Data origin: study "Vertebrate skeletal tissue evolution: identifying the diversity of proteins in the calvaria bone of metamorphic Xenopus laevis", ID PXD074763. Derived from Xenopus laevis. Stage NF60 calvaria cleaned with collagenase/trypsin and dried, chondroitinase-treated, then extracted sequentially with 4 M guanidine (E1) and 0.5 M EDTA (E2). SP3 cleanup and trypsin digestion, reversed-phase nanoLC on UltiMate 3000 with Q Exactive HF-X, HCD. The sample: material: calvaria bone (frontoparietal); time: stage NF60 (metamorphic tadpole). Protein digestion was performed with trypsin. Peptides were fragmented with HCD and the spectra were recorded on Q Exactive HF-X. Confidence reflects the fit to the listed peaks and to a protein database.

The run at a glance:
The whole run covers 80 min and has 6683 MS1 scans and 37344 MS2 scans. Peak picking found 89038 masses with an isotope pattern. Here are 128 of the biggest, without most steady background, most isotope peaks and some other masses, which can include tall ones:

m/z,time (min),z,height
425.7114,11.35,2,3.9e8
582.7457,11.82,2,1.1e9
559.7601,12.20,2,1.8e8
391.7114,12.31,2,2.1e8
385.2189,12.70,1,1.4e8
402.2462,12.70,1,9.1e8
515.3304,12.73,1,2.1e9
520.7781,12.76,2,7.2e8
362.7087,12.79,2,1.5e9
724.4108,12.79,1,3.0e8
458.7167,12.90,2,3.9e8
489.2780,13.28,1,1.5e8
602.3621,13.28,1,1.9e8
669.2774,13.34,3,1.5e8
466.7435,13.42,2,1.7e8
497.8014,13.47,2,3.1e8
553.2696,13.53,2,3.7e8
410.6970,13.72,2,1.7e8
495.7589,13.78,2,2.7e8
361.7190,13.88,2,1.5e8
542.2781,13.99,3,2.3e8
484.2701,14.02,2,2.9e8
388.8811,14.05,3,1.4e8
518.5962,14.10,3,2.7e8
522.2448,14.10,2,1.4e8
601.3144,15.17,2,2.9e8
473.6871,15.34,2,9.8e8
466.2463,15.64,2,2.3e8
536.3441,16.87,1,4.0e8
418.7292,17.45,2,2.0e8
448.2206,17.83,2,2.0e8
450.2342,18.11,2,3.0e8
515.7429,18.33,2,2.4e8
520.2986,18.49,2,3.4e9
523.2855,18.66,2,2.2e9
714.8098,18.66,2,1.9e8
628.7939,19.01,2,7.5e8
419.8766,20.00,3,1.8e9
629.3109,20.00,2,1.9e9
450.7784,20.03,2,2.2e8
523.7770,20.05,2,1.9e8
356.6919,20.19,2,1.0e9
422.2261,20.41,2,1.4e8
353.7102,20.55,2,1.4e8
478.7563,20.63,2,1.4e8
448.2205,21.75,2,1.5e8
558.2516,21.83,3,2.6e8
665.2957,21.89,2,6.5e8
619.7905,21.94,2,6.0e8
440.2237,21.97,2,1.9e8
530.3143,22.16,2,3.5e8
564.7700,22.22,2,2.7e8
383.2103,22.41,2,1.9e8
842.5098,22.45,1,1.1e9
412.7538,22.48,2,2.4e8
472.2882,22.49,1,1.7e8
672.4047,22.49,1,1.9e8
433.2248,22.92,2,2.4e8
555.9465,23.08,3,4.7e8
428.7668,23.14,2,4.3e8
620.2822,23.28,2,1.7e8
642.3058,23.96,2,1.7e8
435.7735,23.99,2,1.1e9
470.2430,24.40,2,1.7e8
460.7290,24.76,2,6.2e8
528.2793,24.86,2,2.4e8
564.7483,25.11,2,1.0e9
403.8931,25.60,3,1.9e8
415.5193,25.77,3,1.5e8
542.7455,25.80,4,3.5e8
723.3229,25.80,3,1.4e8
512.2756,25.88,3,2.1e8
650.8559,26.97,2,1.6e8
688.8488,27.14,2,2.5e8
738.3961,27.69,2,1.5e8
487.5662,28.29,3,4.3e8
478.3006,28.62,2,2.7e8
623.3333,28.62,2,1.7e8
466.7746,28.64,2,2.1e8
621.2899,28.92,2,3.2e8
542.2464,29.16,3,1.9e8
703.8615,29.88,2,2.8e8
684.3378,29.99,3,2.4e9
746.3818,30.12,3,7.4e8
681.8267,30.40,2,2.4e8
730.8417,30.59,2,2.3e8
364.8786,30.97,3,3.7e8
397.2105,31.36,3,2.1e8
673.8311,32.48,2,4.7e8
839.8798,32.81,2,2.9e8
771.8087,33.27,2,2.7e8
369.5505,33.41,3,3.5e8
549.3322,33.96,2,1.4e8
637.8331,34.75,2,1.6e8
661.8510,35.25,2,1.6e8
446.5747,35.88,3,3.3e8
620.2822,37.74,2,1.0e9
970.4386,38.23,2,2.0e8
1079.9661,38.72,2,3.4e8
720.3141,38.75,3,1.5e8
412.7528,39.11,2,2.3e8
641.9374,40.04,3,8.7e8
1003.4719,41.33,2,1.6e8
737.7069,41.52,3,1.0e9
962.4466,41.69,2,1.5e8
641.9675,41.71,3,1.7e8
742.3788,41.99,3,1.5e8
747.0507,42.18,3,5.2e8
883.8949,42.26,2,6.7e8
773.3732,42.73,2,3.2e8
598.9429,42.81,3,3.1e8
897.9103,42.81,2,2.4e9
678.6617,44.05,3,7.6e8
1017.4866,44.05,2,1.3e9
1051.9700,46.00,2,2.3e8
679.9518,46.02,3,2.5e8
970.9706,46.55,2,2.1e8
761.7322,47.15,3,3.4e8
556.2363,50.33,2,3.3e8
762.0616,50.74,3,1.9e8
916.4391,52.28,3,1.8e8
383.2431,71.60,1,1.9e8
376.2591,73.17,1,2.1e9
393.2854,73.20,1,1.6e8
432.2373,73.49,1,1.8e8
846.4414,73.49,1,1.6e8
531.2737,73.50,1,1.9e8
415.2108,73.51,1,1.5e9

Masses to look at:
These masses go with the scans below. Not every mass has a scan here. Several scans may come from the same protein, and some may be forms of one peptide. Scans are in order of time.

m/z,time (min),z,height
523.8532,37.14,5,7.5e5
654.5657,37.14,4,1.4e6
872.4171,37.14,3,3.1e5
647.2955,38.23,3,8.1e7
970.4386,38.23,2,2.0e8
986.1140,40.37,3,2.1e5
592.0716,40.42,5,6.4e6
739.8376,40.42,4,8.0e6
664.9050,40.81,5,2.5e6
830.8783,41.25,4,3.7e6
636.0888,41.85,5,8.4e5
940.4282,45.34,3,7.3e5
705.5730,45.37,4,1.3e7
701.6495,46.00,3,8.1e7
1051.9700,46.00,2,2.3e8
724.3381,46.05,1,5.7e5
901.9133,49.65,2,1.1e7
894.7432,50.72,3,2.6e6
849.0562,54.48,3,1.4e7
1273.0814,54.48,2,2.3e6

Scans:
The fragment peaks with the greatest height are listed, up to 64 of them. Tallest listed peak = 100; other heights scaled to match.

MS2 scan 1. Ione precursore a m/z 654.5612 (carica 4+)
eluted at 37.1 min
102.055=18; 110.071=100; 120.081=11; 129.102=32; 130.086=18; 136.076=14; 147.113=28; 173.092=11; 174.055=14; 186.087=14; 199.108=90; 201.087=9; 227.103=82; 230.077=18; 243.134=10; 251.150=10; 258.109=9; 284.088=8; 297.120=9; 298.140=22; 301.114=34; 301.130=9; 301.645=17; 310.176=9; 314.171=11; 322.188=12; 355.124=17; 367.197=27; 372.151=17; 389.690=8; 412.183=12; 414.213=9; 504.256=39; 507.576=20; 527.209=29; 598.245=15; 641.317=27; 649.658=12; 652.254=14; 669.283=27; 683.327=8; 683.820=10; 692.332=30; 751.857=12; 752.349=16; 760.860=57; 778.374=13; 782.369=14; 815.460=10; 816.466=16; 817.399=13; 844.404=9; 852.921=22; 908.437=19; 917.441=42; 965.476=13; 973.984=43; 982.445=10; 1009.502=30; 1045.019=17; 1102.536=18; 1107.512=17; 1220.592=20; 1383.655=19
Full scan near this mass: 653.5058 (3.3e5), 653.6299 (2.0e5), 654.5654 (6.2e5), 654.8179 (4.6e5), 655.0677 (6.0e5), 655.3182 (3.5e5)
Interpretation: PEANDAALEALHYINTNHHHGYK (probable, 90%)
Fragment assignments: 147.113: y1; 310.176: y2; 367.197: y3; 504.256: y4; 641.317: y5; 778.374: y6; 389.690: y6^2; 1107.512: y9; 1220.592: y10; 1383.655: y11; 692.332: y11^2; 760.860: y12^2; 507.576: y12^3; 817.399: y13^2; 852.921: y14^2; 917.441: y15^2; 973.984: y16^2; 649.658: y16^3; 1009.502: y17^2; 1045.019: y18^2; 1102.536: y19^2; 227.103: b2; 298.140: b3; 412.183: b4; 527.209: b5; 598.245: b6; 669.283: b7; 782.369: b8; 982.445: b10; 129.102: y1-H2O; 130.086: y1-NH3; 683.327: y11-H2O^2; 683.820: y11-NH3^2; 751.857: y12-H2O^2; 752.349: y12-NH3^2; 844.404: y14-NH3^2; 908.437: y15-H2O^2; 965.476: y16-NH3^2; 652.254: b7-NH3; 199.108: a2; 173.092: int. EA-CO; 186.087: int. AN; 201.087: int. EA; 230.077: int. ND; 243.134: int. LE; 251.150: int. LH; 258.109: int. DAA; 301.114: int. AND; 301.130: int. HY; 314.171: int. ALE; 322.188: int. ALH; 372.151: int. ANDA; 414.213: int. LHY; 102.055: Imm-E; 110.071: Imm-H; 136.076: Imm-Y

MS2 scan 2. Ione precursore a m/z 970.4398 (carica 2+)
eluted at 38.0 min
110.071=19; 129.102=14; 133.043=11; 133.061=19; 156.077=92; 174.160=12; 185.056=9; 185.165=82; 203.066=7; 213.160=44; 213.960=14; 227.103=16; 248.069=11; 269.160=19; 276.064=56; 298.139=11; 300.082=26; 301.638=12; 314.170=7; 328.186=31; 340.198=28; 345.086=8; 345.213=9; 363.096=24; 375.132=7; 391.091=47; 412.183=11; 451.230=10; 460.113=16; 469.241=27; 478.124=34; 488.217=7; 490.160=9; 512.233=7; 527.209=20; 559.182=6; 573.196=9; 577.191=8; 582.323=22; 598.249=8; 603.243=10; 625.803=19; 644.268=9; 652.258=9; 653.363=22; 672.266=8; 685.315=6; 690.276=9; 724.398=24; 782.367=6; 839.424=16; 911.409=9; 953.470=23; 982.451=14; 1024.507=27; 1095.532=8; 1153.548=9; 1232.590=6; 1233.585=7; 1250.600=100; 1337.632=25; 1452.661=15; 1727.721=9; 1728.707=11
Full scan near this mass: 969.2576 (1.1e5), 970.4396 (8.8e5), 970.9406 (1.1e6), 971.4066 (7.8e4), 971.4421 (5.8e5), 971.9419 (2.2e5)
Interpretation: IVDC[Carbamidomethyl]DSPEANDAALEALH (secure, 99%)
Fragment assignments: 156.077: y1; 269.160: y2; 340.198: y3; 469.241: y4; 582.323: y5; 653.363: y6; 724.398: y7; 839.424: y8; 953.470: y9; 1024.507: y10; 1153.548: y11; 1250.600: y12; 625.803: y12^2; 1337.632: y13; 1452.661: y14; 1727.721: y16; 213.160: b2; 328.186: b3; 488.217: b4; 603.243: b5; 690.276: b6; 451.230: y4-H2O; 1232.590: y12-H2O; 1233.585: y12-NH3; 672.266: b6-H2O; 185.165: a2; 185.056: int. DS-H2O; 203.066: int. DS; 227.103: int. PE; 248.069: int. DC[Carbamidomethyl]-CO; 276.064: int. DC[Carbamidomethyl]; 298.139: int. PEA; 314.170: int. ALE; 345.086: int. C[Carbamidomethyl]DS-H2O; 363.096: int. C[Carbamidomethyl]DS; 375.132: int. VDC[Carbamidomethyl]; 391.091: int. DC[Carbamidomethyl]D; 412.183: int. PEAN; 478.124: int. DC[Carbamidomethyl]DS; 490.160: int. VDC[Carbamidomethyl]D; 527.209: int. PEAND; 598.249: int. PEANDA; 110.071: Imm-H; 133.043: Imm-C(cam)

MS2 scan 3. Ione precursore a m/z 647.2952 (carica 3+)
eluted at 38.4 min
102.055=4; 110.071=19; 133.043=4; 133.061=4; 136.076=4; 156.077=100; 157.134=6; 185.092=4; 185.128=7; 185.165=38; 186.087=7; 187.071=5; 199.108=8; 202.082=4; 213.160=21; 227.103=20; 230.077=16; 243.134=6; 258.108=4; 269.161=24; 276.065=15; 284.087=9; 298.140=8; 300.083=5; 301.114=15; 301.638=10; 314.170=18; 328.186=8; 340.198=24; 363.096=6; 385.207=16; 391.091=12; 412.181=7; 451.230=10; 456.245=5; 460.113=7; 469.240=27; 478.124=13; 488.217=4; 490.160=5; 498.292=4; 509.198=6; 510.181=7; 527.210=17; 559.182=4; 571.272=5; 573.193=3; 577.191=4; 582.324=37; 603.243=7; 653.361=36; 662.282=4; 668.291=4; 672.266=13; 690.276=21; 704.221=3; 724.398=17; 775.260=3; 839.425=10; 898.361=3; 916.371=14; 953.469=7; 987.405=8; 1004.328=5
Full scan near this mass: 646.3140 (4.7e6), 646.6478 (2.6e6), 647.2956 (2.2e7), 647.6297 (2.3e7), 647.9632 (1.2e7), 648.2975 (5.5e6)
The same neutral mass as scan 2, at another charge and at about the same time. The peaks in common include scan 2's y2, y3, y4, y5, y6, y7, y8 and y9.
Interpretation: IVDC[Carbamidomethyl]DSPEANDAALEALH (secure, 99%)
Fragment assignments: 156.077: y1; 269.161: y2; 340.198: y3; 469.240: y4; 582.324: y5; 653.361: y6; 724.398: y7; 839.425: y8; 953.469: y9; 213.160: b2; 328.186: b3; 488.217: b4; 603.243: b5; 690.276: b6; 916.371: b8; 987.405: b9; 451.230: y4-H2O; 672.266: b6-H2O; 898.361: b8-H2O; 185.165: a2; 662.282: a6; 157.134: int. AL-CO; 185.092: int. SP; 185.128: int. AL; 186.087: int. AN; 187.071: int. DA; 199.108: int. PE-CO; 202.082: int. ND-CO; 227.103: int. PE; 230.077: int. ND; 243.134: int. LE; 258.108: int. DAA; 276.065: int. DC[Carbamidomethyl]; 298.140: int. PEA; 301.114: int. AND; 314.170: int. ALE; 363.096: int. C[Carbamidomethyl]DS; 385.207: int. AALE; 391.091: int. DC[Carbamidomethyl]D; 412.181: int. PEAN; 478.124: int. DC[Carbamidomethyl]DS; 490.160: int. VDC[Carbamidomethyl]D; 527.210: int. PEAND; 102.055: Imm-E; 110.071: Imm-H; 133.043: Imm-C(cam)

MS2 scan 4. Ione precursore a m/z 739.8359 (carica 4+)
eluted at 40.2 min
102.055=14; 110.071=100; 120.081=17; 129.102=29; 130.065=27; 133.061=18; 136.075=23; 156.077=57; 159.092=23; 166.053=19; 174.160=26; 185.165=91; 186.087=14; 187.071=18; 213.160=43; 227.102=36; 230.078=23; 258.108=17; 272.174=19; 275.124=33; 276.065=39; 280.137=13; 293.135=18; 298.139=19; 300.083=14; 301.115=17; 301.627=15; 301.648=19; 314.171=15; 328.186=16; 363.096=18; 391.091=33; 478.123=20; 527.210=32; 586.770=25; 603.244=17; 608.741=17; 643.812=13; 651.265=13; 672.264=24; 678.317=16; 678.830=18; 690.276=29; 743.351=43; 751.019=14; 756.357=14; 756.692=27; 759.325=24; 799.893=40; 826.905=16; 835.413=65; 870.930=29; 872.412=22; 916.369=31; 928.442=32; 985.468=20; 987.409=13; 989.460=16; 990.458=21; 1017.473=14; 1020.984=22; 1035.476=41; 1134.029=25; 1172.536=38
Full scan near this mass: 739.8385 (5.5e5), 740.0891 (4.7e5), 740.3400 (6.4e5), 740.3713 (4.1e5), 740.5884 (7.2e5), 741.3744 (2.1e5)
Compared with scan 2, this peptide measures about 1016.45 Da heavier. Recurring here: that scan's b2, b3, b5, b6 and y1. Moved by the same mass, divided by the ion's charge: that scan's y12^2 to 1134.029 (y20^2 here).
Interpretation: IVDC[Carbamidomethyl]DSPEANDAALEALHYINTNHHH (secure, 99%)
Fragment assignments: 156.077: y1; 293.135: y2; 759.325: y6; 872.412: y7; 1035.476: y8; 1172.536: y9; 586.770: y9^2; 678.830: y11^2; 743.351: y12^2; 799.893: y13^2; 835.413: y14^2; 870.930: y15^2; 928.442: y16^2; 985.468: y17^2; 1020.984: y18^2; 1134.029: y20^2; 756.357: y20^3; 213.160: b2; 328.186: b3; 603.244: b5; 690.276: b6; 916.369: b8; 987.409: b9; 275.124: y2-H2O; 527.210: y4-NH3; 1017.473: y8-H2O; 826.905: y14-NH3^2; 672.264: b6-H2O; 185.165: a2; 186.087: int. AN; 187.071: int. DA; 227.102: int. PE; 230.078: int. ND; 258.108: int. DAA; 276.065: int. DC[Carbamidomethyl]; 298.139: int. PEA; 301.115: int. AND; 314.171: int. ALE; 363.096: int. C[Carbamidomethyl]DS; 391.091: int. DC[Carbamidomethyl]D; 478.123: int. DC[Carbamidomethyl]DS; 102.055: Imm-E; 110.071: Imm-H; 136.075: Imm-Y; 756.692: y20^3 iso1

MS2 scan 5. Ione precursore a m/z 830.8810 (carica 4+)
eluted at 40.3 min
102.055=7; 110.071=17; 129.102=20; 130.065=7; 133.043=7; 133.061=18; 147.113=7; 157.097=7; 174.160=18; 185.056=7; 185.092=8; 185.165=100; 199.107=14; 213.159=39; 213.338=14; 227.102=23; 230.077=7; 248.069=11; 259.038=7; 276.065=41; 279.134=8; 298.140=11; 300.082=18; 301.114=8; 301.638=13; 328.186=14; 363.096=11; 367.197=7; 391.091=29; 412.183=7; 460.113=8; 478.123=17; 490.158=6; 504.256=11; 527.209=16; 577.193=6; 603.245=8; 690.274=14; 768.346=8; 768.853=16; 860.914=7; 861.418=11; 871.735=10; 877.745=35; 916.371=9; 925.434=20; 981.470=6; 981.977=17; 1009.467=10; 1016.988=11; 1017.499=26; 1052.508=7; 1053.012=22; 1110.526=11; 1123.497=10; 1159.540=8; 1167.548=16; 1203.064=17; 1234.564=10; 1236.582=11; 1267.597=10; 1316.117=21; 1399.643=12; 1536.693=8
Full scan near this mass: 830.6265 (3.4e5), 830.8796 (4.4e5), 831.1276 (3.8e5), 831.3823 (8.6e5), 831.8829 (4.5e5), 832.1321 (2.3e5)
Interpretation: IVDC[Carbamidomethyl]DSPEANDAALEALHYINTNHH[Oxidation]HGYK (outside chance, 35%) / IVDC[Carbamidomethyl]DSPEANDAALEALHYINTNH[Oxidation]HHGYK (outside chance, 35%) / something else (outside chance, 30%)
Fragment assignments under the best match: 147.113: y1; 367.197: y3; 504.256: y4; 1009.467: y8; 1123.497: y9; 1236.582: y10; 1399.643: y11; 1536.693: y12; 768.853: y12^2; 860.914: y14^2; 925.434: y15^2; 981.977: y16^2; 1017.499: y17^2; 1053.012: y18^2; 1110.526: y19^2; 1167.548: y20^2; 1203.064: y21^2; 1267.597: y22^2; 1316.117: y23^2; 877.745: y23^3; 213.159: b2; 328.186: b3; 603.245: b5; 690.274: b6; 916.371: b8; 129.102: y1-H2O; 185.165: a2; 157.097: int. SP-CO; 185.092: int. SP; 199.107: int. PE-CO; 227.102: int. PE; 230.077: int. ND; 248.069: int. DC[Carbamidomethyl]-CO; 276.065: int. DC[Carbamidomethyl]; 298.140: int. PEA; 301.114: int. AND; 363.096: int. C[Carbamidomethyl]DS; 391.091: int. DC[Carbamidomethyl]D; 412.183: int. PEAN; 478.123: int. DC[Carbamidomethyl]DS; 490.158: int. VDC[Carbamidomethyl]D; 527.209: int. PEAND; 102.055: Imm-E; 110.071: Imm-H; 133.043: Imm-C(cam); 861.418: y14^2 iso1

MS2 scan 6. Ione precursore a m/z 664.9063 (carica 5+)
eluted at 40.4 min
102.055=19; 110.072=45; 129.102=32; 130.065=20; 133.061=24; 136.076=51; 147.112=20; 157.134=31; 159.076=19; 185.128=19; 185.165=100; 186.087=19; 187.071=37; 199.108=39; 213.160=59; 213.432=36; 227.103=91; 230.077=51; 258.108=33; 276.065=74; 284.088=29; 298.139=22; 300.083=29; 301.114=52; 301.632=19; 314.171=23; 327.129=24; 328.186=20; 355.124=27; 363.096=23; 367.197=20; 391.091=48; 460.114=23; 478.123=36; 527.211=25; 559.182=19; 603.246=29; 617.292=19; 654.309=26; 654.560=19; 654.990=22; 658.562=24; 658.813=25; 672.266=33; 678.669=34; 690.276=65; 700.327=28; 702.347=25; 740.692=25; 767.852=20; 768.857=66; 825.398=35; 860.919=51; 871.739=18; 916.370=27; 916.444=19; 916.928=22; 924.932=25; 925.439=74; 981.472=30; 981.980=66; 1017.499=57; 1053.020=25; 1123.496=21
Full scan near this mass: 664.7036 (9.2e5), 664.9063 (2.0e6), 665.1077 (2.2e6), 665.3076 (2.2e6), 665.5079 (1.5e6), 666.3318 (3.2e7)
Interpretation: IVDC[Carbamidomethyl]DSPEANDAALEALHYINTNHH[Oxidation]HGYK (outside chance, 25%) / IVDC[Carbamidomethyl]DSPEANDAALEALHYINTNH[Oxidation]HHGYK (outside chance, 25%) / IVDC[Carbamidomethyl]DSPEANDAALEALHYINTNHHH[Oxidation]GYK (outside chance, 25%) / something else (outside chance, 25%)
Fragment assignments under the best match: 147.112: y1; 367.197: y3; 1123.496: y9; 700.327: y11^2; 768.857: y12^2; 825.398: y13^2; 860.919: y14^2; 925.439: y15^2; 617.292: y15^3; 981.980: y16^2; 654.990: y16^3; 1017.499: y17^2; 678.669: y17^3; 1053.020: y18^2; 702.347: y18^3; 740.692: y19^3; 213.160: b2; 328.186: b3; 603.246: b5; 690.276: b6; 916.370: b8; 129.102: y1-H2O; 916.928: y15-NH3^2; 672.266: b6-H2O; 185.165: a2; 157.134: int. AL-CO; 159.076: int. DA-CO; 185.128: int. AL; 186.087: int. AN; 187.071: int. DA; 199.108: int. PE-CO; 227.103: int. PE; 230.077: int. ND; 258.108: int. DAA; 276.065: int. DC[Carbamidomethyl]; 298.139: int. PEA; 301.114: int. AND; 314.171: int. ALE; 363.096: int. C[Carbamidomethyl]DS; 391.091: int. DC[Carbamidomethyl]D; 478.123: int. DC[Carbamidomethyl]DS; 527.211: int. PEAND; 102.055: Imm-E; 110.072: Imm-H; 136.076: Imm-Y

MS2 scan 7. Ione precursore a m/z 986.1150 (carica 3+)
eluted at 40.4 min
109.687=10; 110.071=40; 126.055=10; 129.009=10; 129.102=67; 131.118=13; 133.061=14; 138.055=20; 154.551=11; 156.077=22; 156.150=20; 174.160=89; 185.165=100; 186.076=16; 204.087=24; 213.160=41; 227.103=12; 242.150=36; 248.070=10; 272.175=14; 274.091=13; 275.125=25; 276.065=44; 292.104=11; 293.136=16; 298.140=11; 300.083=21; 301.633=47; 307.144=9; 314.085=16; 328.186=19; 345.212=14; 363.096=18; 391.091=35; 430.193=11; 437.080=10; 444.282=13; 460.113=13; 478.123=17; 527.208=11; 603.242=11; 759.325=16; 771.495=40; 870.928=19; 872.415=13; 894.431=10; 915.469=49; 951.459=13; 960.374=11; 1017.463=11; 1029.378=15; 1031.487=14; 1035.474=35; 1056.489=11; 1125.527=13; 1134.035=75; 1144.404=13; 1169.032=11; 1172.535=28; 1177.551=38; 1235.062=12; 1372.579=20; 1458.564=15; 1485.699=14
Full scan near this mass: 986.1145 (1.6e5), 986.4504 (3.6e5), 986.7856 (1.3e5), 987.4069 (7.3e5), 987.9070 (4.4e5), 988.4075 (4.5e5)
Same neutral mass as scan 4, at another charge and at about the same time. Recurring here: that scan's y1, y2, y6, y7, y8, y9, y15^2 and y20^2.
Interpretation: IVDC[Carbamidomethyl]DSPEANDAALEALHYINTNHHH (secure, 99%)
Fragment assignments: 156.077: y1; 293.136: y2; 430.193: y3; 759.325: y6; 872.415: y7; 1035.474: y8; 1172.535: y9; 1485.699: y12; 870.928: y15^2; 1134.035: y20^2; 1177.551: y21^2; 1235.062: y22^2; 1372.579: y24^2; 213.160: b2; 328.186: b3; 603.242: b5; 275.125: y2-H2O; 527.208: y4-NH3; 1017.463: y8-H2O; 1125.527: y20-NH3^2; 1169.032: y21-NH3^2; 185.165: a2; 298.140: int. PEA; 363.096: int. C[Carbamidomethyl]DS; 391.091: int. DC[Carbamidomethyl]D; 478.123: int. DC[Carbamidomethyl]DS; 110.071: Imm-H

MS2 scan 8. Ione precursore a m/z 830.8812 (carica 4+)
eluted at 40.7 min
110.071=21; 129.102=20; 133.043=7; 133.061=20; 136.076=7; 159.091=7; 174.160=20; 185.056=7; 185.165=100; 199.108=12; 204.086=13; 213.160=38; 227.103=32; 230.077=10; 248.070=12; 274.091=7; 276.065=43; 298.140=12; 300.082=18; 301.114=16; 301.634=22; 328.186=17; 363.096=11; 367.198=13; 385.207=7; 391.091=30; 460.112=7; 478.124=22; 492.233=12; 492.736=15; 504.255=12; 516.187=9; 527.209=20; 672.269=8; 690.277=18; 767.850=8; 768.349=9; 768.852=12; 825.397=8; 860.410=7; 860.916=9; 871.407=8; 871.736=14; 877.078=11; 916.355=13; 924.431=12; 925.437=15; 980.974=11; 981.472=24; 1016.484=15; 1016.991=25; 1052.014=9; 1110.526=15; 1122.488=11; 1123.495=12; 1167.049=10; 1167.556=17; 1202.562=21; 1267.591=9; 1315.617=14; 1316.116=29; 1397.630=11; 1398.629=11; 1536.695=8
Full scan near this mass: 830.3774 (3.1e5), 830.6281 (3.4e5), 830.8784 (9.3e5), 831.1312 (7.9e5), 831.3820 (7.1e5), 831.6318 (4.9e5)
Interpretation: IVDC[Carbamidomethyl]DSPEANDAALEALHYINTNH[Oxidation]HHGYK (outside chance, 35%) / IVDC[Carbamidomethyl]DSPEANDAALEALHYINTNHH[Oxidation]HGYK (outside chance, 35%) / something else (outside chance, 30%)
Fragment assignments under the best match: 367.198: y3; 504.255: y4; 1123.495: y9; 1536.695: y12; 768.852: y12^2; 825.397: y13^2; 860.916: y14^2; 925.437: y15^2; 1110.526: y19^2; 1167.556: y20^2; 1267.591: y22^2; 1316.116: y23^2; 213.160: b2; 328.186: b3; 690.277: b6; 916.355: b8; 129.102: y1-H2O; 672.269: b6-H2O; 185.165: a2; 298.140: int. PEA; 301.114: int. AND; 363.096: int. C[Carbamidomethyl]DS; 385.207: int. AALE; 391.091: int. DC[Carbamidomethyl]D; 478.124: int. DC[Carbamidomethyl]DS; 527.209: int. PEAND; 110.071: Imm-H; 133.043: Imm-C(cam); 136.076: Imm-Y

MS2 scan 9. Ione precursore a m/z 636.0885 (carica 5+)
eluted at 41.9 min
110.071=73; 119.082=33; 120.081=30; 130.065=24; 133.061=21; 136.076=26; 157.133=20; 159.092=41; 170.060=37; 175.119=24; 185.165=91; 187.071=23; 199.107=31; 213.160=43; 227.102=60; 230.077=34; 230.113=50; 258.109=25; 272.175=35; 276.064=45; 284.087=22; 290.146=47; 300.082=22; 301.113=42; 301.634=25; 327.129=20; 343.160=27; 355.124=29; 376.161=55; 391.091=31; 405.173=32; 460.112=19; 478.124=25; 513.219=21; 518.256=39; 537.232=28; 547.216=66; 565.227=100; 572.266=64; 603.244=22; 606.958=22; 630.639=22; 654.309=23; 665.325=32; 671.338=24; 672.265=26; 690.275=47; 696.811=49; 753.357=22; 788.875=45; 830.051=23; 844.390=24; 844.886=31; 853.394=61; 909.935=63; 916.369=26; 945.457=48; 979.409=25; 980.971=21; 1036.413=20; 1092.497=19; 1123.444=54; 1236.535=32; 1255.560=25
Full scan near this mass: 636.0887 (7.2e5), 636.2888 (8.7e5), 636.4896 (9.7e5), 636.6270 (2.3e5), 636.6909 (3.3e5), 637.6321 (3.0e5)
Compared with scan 7, this peptide measures about 220.08 Da heavier. Shared peaks include scan 7's b2 and b5. Shifted by that mass: scan 7's y1 to 376.161 (y3 here), y2 to 513.219 (y4 here), y6 to 979.409 (y8 here), y7 to 1092.497 (y9 here), y8 to 1255.560 (y10 here).
Interpretation: IVDC[Carbamidomethyl]DSPEANDAALEALHYINTNHHHGY (secure, 99%)
Fragment assignments: 376.161: y3; 513.219: y4; 979.409: y8; 1092.497: y9; 1255.560: y10; 696.811: y11^2; 753.357: y12^2; 788.875: y13^2; 853.394: y14^2; 909.935: y15^2; 606.958: y15^3; 945.457: y16^2; 630.639: y16^3; 980.971: y17^2; 213.160: b2; 603.244: b5; 690.275: b6; 916.369: b8; 844.390: y14-H2O^2; 844.886: y14-NH3^2; 672.265: b6-H2O; 185.165: a2; 187.071: int. DA; 199.107: int. PE-CO; 227.102: int. PE; 230.077: int. ND; 258.109: int. DAA; 276.064: int. DC[Carbamidomethyl]; 301.113: int. AND; 391.091: int. DC[Carbamidomethyl]D; 478.124: int. DC[Carbamidomethyl]DS; 110.071: Imm-H; 136.076: Imm-Y

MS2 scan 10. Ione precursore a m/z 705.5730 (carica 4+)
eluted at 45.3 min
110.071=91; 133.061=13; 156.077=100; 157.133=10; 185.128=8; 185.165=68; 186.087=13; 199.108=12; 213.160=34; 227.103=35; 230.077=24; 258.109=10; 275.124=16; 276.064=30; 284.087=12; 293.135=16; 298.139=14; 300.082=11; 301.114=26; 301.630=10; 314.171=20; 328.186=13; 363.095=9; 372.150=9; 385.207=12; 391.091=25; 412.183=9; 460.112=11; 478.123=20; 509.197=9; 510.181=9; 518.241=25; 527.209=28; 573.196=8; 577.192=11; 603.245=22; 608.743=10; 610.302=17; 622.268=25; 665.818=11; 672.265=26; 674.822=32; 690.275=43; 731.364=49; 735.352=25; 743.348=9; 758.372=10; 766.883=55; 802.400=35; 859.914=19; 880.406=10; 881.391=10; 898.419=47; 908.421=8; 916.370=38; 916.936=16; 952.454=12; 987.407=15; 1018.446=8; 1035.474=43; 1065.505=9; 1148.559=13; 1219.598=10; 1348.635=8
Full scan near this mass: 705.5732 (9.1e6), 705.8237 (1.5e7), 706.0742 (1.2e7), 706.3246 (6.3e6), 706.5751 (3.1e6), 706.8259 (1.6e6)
Compared with scan 4, the neutral mass is about 137.05 Da lighter. Recurring here: that scan's b2, b3, b5, b6, b8, b9, y1 and y2. Shifted by that mass, divided by the ion's charge: that scan's y6 to 622.268 (y5 here), y7 to 735.352 (y6 here), y8 to 898.419 (y7 here), y9 to 1035.474 (y8 here), y9^2 to 518.241 (y8^2 here).
Interpretation: IVDC[Carbamidomethyl]DSPEANDAALEALHYINTNHH (secure, 99%)
Fragment assignments: 156.077: y1; 293.135: y2; 622.268: y5; 735.352: y6; 898.419: y7; 1035.474: y8; 518.241: y8^2; 1148.559: y9; 1219.598: y10; 610.302: y10^2; 1348.635: y11; 674.822: y11^2; 731.364: y12^2; 766.883: y13^2; 802.400: y14^2; 859.914: y15^2; 916.936: y16^2; 952.454: y17^2; 1065.505: y19^2; 213.160: b2; 328.186: b3; 603.245: b5; 690.275: b6; 916.370: b8; 987.407: b9; 275.124: y2-H2O; 880.406: y7-H2O; 881.391: y7-NH3; 1018.446: y8-NH3; 665.818: y11-H2O^2; 758.372: y13-NH3^2; 908.421: y16-NH3^2; 672.265: b6-H2O; 185.165: a2; 157.133: int. AL-CO; 185.128: int. AL; 186.087: int. AN; 199.108: int. PE-CO; 227.103: int. PE; 230.077: int. ND; 258.109: int. DAA; 276.064: int. DC[Carbamidomethyl]; 298.139: int. PEA; 301.114: int. AND; 314.171: int. ALE; 363.095: int. C[Carbamidomethyl]DS; 372.150: int. ANDA; 385.207: int. AALE; 391.091: int. DC[Carbamidomethyl]D; 412.183: int. PEAN; 478.123: int. DC[Carbamidomethyl]DS; 527.209: int. PEAND; 110.071: Imm-H

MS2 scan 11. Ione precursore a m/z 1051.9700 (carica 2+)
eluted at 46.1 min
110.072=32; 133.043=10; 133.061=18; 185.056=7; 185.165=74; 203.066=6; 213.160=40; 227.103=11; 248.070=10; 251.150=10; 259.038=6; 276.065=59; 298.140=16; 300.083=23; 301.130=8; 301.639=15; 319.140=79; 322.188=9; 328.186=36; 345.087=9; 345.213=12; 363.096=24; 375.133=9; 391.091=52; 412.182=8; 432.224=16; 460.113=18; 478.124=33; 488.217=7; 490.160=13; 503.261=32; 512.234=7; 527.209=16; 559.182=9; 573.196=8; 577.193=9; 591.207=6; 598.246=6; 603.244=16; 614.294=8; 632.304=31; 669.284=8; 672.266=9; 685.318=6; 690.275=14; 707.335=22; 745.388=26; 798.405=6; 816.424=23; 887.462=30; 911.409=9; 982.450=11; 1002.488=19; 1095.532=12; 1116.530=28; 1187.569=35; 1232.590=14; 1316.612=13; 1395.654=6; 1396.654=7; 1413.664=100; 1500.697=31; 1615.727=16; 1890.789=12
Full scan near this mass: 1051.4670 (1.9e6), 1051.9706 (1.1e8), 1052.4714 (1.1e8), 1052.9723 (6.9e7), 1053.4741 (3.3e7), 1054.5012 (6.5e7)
Against scan 2, this peptide measures about 163.06 Da heavier. The peaks in common include that scan's b2, b3, b4, b5 and b6. Shifted by that mass: scan 2's y1 to 319.140 (y2 here), y2 to 432.224 (y3 here), y3 to 503.261 (y4 here), y4 to 632.304 (y5 here), y5 to 745.388 (y6 here).
Interpretation: IVDC[Carbamidomethyl]DSPEANDAALEALHY (secure, 99%)
Fragment assignments: 319.140: y2; 432.224: y3; 503.261: y4; 632.304: y5; 745.388: y6; 816.424: y7; 887.462: y8; 1002.488: y9; 1116.530: y10; 1187.569: y11; 1316.612: y12; 1413.664: y13; 707.335: y13^2; 1500.697: y14; 1615.727: y15; 1890.789: y17; 213.160: b2; 328.186: b3; 488.217: b4; 603.244: b5; 690.275: b6; 301.130: y2-H2O; 614.294: y5-H2O; 1395.654: y13-H2O; 672.266: b6-H2O; 185.165: a2; 185.056: int. DS-H2O; 203.066: int. DS; 227.103: int. PE; 248.070: int. DC[Carbamidomethyl]-CO; 251.150: int. LH; 276.065: int. DC[Carbamidomethyl]; 298.140: int. PEA; 322.188: int. ALH; 345.087: int. C[Carbamidomethyl]DS-H2O; 363.096: int. C[Carbamidomethyl]DS; 375.133: int. VDC[Carbamidomethyl]; 391.091: int. DC[Carbamidomethyl]D; 412.182: int. PEAN; 478.124: int. DC[Carbamidomethyl]DS; 490.160: int. VDC[Carbamidomethyl]D; 527.209: int. PEAND; 598.246: int. PEANDA; 110.072: Imm-H; 133.043: Imm-C(cam); 1396.654: y13-H2O iso1

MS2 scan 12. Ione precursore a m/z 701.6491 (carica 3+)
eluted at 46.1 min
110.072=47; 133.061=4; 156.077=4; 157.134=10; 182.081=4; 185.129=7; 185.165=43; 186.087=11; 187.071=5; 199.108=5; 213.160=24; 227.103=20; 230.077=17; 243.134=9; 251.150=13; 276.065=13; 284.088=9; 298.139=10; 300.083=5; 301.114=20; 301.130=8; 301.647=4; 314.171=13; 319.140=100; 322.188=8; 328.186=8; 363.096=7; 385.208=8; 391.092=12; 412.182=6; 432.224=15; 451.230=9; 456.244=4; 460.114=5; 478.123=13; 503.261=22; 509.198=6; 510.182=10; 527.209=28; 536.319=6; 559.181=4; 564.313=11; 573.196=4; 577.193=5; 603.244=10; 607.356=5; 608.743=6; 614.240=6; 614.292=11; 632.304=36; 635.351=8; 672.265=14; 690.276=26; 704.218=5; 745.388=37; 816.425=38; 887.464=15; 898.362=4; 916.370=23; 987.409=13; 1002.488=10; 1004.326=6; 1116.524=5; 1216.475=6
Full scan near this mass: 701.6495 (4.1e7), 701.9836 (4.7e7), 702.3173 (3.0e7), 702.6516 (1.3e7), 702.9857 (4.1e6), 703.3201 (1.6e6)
The same neutral mass as scan 11, in a different charge state and at about the same time. Recurring here: scan 11's y3, y4, y5, y6, y7, y8, y9 and y10.
Interpretation: IVDC[Carbamidomethyl]DSPEANDAALEALHY (secure, 99%)
Fragment assignments: 182.081: y1; 319.140: y2; 432.224: y3; 503.261: y4; 632.304: y5; 745.388: y6; 816.425: y7; 887.464: y8; 1002.488: y9; 1116.524: y10; 213.160: b2; 328.186: b3; 603.244: b5; 690.276: b6; 916.370: b8; 987.409: b9; 1216.475: b11; 301.130: y2-H2O; 614.292: y5-H2O; 672.265: b6-H2O; 898.362: b8-H2O; 185.165: a2; 157.134: int. AL-CO; 185.129: int. AL; 186.087: int. AN; 187.071: int. DA; 199.108: int. PE-CO; 227.103: int. PE; 230.077: int. ND; 243.134: int. LE; 251.150: int. LH; 276.065: int. DC[Carbamidomethyl]; 298.139: int. PEA; 301.114: int. AND; 314.171: int. ALE; 322.188: int. ALH; 363.096: int. C[Carbamidomethyl]DS; 385.208: int. AALE; 391.092: int. DC[Carbamidomethyl]D; 412.182: int. PEAN; 451.230: int. EALH; 478.123: int. DC[Carbamidomethyl]DS; 527.209: int. PEAND; 110.072: Imm-H

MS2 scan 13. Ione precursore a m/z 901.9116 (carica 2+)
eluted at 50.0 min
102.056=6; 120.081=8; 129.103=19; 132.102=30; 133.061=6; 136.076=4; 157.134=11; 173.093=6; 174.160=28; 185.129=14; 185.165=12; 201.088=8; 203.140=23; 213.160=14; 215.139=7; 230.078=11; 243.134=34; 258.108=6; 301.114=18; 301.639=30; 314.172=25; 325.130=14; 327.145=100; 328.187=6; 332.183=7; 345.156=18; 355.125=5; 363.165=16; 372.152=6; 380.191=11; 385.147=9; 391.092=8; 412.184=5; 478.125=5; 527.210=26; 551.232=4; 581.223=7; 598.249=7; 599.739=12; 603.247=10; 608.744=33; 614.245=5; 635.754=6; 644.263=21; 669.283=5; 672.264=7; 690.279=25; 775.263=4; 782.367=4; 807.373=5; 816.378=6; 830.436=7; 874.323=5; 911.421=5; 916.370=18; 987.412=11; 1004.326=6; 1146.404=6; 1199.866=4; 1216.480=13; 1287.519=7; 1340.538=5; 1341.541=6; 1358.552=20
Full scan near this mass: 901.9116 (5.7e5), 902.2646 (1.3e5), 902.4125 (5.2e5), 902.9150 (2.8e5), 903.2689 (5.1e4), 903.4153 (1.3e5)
Relative to scan 3, this peptide measures about 137.06 Da lighter. The peaks in common include that scan's b2, b3, b5, b6, b8 and b9. Moved by the same mass: that scan's y2 to 132.102 (y1 here), y3 to 203.140 (y2 here), y4 to 332.183 (y3 here).
Interpretation: IVDC[Carbamidomethyl]DSPEANDAALEAL (secure, 99%)
Fragment assignments: 132.102: y1; 203.140: y2; 332.183: y3; 213.160: b2; 328.187: b3; 603.247: b5; 690.279: b6; 916.370: b8; 987.412: b9; 1216.480: b11; 1287.519: b12; 1358.552: b13; 185.129: y2-H2O; 314.172: y3-H2O; 672.264: b6-H2O; 1340.538: b13-H2O; 1341.541: b13-NH3; 185.165: a2; 258.108: int. DAA; 301.114: int. AND; 372.152: int. ANDA; 391.092: int. DC[Carbamidomethyl]D; 412.184: int. PEAN; 478.125: int. DC[Carbamidomethyl]DS; 527.210: int. PEAND; 598.249: int. PEANDA; 102.056: Imm-E

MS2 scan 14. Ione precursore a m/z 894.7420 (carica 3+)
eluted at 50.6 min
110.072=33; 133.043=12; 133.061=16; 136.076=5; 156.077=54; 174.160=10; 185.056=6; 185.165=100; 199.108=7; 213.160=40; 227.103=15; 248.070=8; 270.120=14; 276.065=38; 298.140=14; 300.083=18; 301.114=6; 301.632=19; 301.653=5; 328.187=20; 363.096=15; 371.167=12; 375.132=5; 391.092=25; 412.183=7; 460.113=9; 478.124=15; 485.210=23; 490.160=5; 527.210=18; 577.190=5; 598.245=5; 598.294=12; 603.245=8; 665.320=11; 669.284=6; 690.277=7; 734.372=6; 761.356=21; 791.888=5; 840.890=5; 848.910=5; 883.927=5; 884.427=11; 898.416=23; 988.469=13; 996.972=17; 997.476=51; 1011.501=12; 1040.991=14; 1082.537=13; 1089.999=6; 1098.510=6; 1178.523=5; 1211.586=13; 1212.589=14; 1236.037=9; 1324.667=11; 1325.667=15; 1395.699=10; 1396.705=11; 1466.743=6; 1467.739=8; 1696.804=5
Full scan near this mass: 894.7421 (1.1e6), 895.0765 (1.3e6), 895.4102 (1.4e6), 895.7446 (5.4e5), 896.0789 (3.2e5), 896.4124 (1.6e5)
Compared with scan 10, this peptide measures about 137.06 Da lighter. The peaks in common include that scan's b2, b3, b5, b6 and y1. Moved by the same mass: scan 10's y5 to 485.210 (y4 here), y6 to 598.294 (y5 here), y7 to 761.356 (y6 here), y8 to 898.416 (y7 here), y9 to 1011.501 (y8 here).
Interpretation: IVDC[Carbamidomethyl]DSPEANDAALEALHYINTNH (secure, 99%)
Fragment assignments: 156.077: y1; 270.120: y2; 371.167: y3; 485.210: y4; 598.294: y5; 761.356: y6; 898.416: y7; 1011.501: y8; 1082.537: y9; 1211.586: y10; 1324.667: y11; 1395.699: y12; 1466.743: y13; 883.927: y16^2; 996.972: y18^2; 213.160: b2; 328.187: b3; 603.245: b5; 690.277: b6; 988.469: y18-NH3^2; 185.165: a2; 199.108: int. PE-CO; 227.103: int. PE; 248.070: int. DC[Carbamidomethyl]-CO; 276.065: int. DC[Carbamidomethyl]; 298.140: int. PEA; 301.114: int. AND; 363.096: int. C[Carbamidomethyl]DS; 375.132: int. VDC[Carbamidomethyl]; 391.092: int. DC[Carbamidomethyl]D; 412.183: int. PEAN; 478.124: int. DC[Carbamidomethyl]DS; 490.160: int. VDC[Carbamidomethyl]D; 527.210: int. PEAND; 598.245: int. PEANDA; 110.072: Imm-H; 133.043: Imm-C(cam); 136.076: Imm-Y; 884.427: y16^2 iso1; 1212.589: y10 iso1; 1325.667: y11 iso1; 1396.705: y12 iso1; 1467.739: y13 iso1

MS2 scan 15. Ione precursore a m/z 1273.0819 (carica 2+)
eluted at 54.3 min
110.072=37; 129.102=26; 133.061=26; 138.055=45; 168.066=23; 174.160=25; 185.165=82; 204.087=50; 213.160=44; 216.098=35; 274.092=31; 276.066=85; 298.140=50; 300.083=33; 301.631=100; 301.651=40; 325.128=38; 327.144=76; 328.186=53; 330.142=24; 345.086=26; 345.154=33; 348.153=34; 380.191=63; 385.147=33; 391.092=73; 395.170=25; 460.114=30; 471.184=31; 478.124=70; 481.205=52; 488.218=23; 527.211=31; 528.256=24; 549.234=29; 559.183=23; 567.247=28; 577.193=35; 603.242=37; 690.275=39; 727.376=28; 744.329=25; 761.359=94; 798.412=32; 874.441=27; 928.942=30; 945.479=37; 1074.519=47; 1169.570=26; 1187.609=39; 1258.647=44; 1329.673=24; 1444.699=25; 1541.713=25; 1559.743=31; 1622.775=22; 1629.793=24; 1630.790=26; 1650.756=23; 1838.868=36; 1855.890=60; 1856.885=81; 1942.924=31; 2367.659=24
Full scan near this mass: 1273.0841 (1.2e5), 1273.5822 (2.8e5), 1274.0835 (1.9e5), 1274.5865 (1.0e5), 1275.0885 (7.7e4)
Against scan 14, the neutral mass is about 137.05 Da lighter. The peaks in common include scan 14's b2, b3, b5 and b6. Shifted by that mass: scan 14's y2 to 133.061 (y1 here), y4 to 348.153 (y3 here), y7 to 761.359 (y6 here), y8 to 874.441 (y7 here), y9 to 945.479 (y8 here).
Interpretation: IVDC[Carbamidomethyl]DSPEANDAALEALHYINTN (secure, 99%)
Fragment assignments: 133.061: y1; 348.153: y3; 761.359: y6; 874.441: y7; 945.479: y8; 1074.519: y9; 1187.609: y10; 1258.647: y11; 1329.673: y12; 1444.699: y13; 1629.793: y15; 1855.890: y17; 1942.924: y18; 213.160: b2; 328.186: b3; 488.218: b4; 603.242: b5; 690.275: b6; 216.098: y2-H2O; 330.142: y3-H2O; 744.329: y6-NH3; 1541.713: y14-NH3; 1838.868: y17-NH3; 185.165: a2; 298.140: int. PEA; 391.092: int. DC[Carbamidomethyl]D; 478.124: int. DC[Carbamidomethyl]DS; 527.211: int. PEAND; 528.256: int. HYIN; 110.072: Imm-H; 1630.790: y15 iso1; 1856.885: y17 iso1

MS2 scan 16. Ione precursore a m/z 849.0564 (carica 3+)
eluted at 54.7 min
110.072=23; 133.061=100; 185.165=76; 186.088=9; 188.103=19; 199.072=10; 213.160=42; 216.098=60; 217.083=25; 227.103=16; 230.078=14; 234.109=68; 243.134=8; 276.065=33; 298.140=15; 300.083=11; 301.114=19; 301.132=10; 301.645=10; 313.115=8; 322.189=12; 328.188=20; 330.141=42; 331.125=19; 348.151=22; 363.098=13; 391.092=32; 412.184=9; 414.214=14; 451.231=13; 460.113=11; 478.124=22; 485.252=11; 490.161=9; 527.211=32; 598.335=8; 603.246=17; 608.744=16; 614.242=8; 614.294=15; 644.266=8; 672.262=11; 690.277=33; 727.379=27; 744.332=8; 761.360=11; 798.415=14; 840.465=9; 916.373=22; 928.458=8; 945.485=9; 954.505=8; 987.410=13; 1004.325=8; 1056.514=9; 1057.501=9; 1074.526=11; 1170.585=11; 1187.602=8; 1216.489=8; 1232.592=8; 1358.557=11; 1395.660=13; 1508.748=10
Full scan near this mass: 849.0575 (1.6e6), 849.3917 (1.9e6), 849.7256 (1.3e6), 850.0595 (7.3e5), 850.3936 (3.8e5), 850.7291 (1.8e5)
Same neutral mass as scan 15, at another charge and at about the same time. Shared peaks include that scan's b5, b6, y1, y3, y6, y8, y9 and y10.
Interpretation: IVDC[Carbamidomethyl]DSPEANDAALEALHYINTN (secure, 99%)
Fragment assignments: 133.061: y1; 234.109: y2; 348.151: y3; 761.360: y6; 945.485: y8; 1074.526: y9; 1187.602: y10; 213.160: b2; 328.188: b3; 603.246: b5; 690.277: b6; 916.373: b8; 987.410: b9; 1216.489: b11; 1358.557: b13; 216.098: y2-H2O; 217.083: y2-NH3; 330.141: y3-H2O; 331.125: y3-NH3; 744.332: y6-NH3; 1056.514: y9-H2O; 1057.501: y9-NH3; 1170.585: y10-NH3; 672.262: b6-H2O; 185.165: a2; 186.088: int. AN; 227.103: int. PE; 230.078: int. ND; 243.134: int. LE; 276.065: int. DC[Carbamidomethyl]; 298.140: int. PEA; 301.114: int. AND; 301.132: int. HY; 322.189: int. ALH; 363.098: int. C[Carbamidomethyl]DS; 391.092: int. DC[Carbamidomethyl]D; 412.184: int. PEAN; 414.214: int. LHY; 451.231: int. EALH; 478.124: int. DC[Carbamidomethyl]DS; 485.252: int. ALHY; 490.161: int. VDC[Carbamidomethyl]D; 527.211: int. PEAND; 110.072: Imm-H

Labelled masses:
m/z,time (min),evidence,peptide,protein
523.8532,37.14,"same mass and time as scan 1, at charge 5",PEANDAALEALHYINTNHHHGYK,Cystatin fetuin-A-type domain-containing protein (A0A974CTW0)
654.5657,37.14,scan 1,PEANDAALEALHYINTNHHHGYK,Cystatin fetuin-A-type domain-containing protein (A0A974CTW0)
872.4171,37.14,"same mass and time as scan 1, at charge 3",PEANDAALEALHYINTNHHHGYK,Cystatin fetuin-A-type domain-containing protein (A0A974CTW0)
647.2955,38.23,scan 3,IVDC[Carbamidomethyl]DSPEANDAALEALH,Cystatin fetuin-A-type domain-containing protein (A0A974CTW0)
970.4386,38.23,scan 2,IVDC[Carbamidomethyl]DSPEANDAALEALH,Cystatin fetuin-A-type domain-containing protein (A0A974CTW0)
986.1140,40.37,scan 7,IVDC[Carbamidomethyl]DSPEANDAALEALHYINTNHHH,Cystatin fetuin-A-type domain-containing protein (A0A974CTW0)
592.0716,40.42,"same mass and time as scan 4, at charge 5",IVDC[Carbamidomethyl]DSPEANDAALEALHYINTNHHH,Cystatin fetuin-A-type domain-containing protein (A0A974CTW0)
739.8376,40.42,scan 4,IVDC[Carbamidomethyl]DSPEANDAALEALHYINTNHHH,Cystatin fetuin-A-type domain-containing protein (A0A974CTW0)
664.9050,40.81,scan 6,IVDC[Carbamidomethyl]DSPEANDAALEALHYINTNHH[Oxidation]HGYK (only a guess),"Cystatin fetuin-A-type domain-containing protein (A0A974CTW0), if the peptide is right"
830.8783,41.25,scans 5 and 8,IVDC[Carbamidomethyl]DSPEANDAALEALHYINTNHH[Oxidation]HGYK (only a guess),"Cystatin fetuin-A-type domain-containing protein (A0A974CTW0), if the peptide is right"
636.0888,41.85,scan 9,IVDC[Carbamidomethyl]DSPEANDAALEALHYINTNHHHGY,Cystatin fetuin-A-type domain-containing protein (A0A974CTW0)
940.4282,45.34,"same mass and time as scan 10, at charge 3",IVDC[Carbamidomethyl]DSPEANDAALEALHYINTNHH,Cystatin fetuin-A-type domain-containing protein (A0A974CTW0)
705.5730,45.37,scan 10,IVDC[Carbamidomethyl]DSPEANDAALEALHYINTNHH,Cystatin fetuin-A-type domain-containing protein (A0A974CTW0)
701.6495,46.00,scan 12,IVDC[Carbamidomethyl]DSPEANDAALEALHY,Cystatin fetuin-A-type domain-containing protein (A0A974CTW0)
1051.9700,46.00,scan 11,IVDC[Carbamidomethyl]DSPEANDAALEALHY,Cystatin fetuin-A-type domain-containing protein (A0A974CTW0)
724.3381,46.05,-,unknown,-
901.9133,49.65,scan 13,IVDC[Carbamidomethyl]DSPEANDAALEAL,Cystatin fetuin-A-type domain-containing protein (A0A974CTW0)
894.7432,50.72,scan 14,IVDC[Carbamidomethyl]DSPEANDAALEALHYINTNH,Cystatin fetuin-A-type domain-containing protein (A0A974CTW0)
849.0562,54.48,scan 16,IVDC[Carbamidomethyl]DSPEANDAALEALHYINTN,Cystatin fetuin-A-type domain-containing protein (A0A974CTW0)
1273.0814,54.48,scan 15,IVDC[Carbamidomethyl]DSPEANDAALEALHYINTN,Cystatin fetuin-A-type domain-containing protein (A0A974CTW0)

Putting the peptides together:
- Scans 1, 2, 3, 4, 7, 9, 10, 11, 12, 13, 14, 15 and 16: 9 peptides of Cystatin fetuin-A-type domain-containing protein (XELAEV_18029649mg, A0A974CTW0). These scans cover residues 45-73 of its 355 residues. Scans 5, 6 and 8 may belong here too.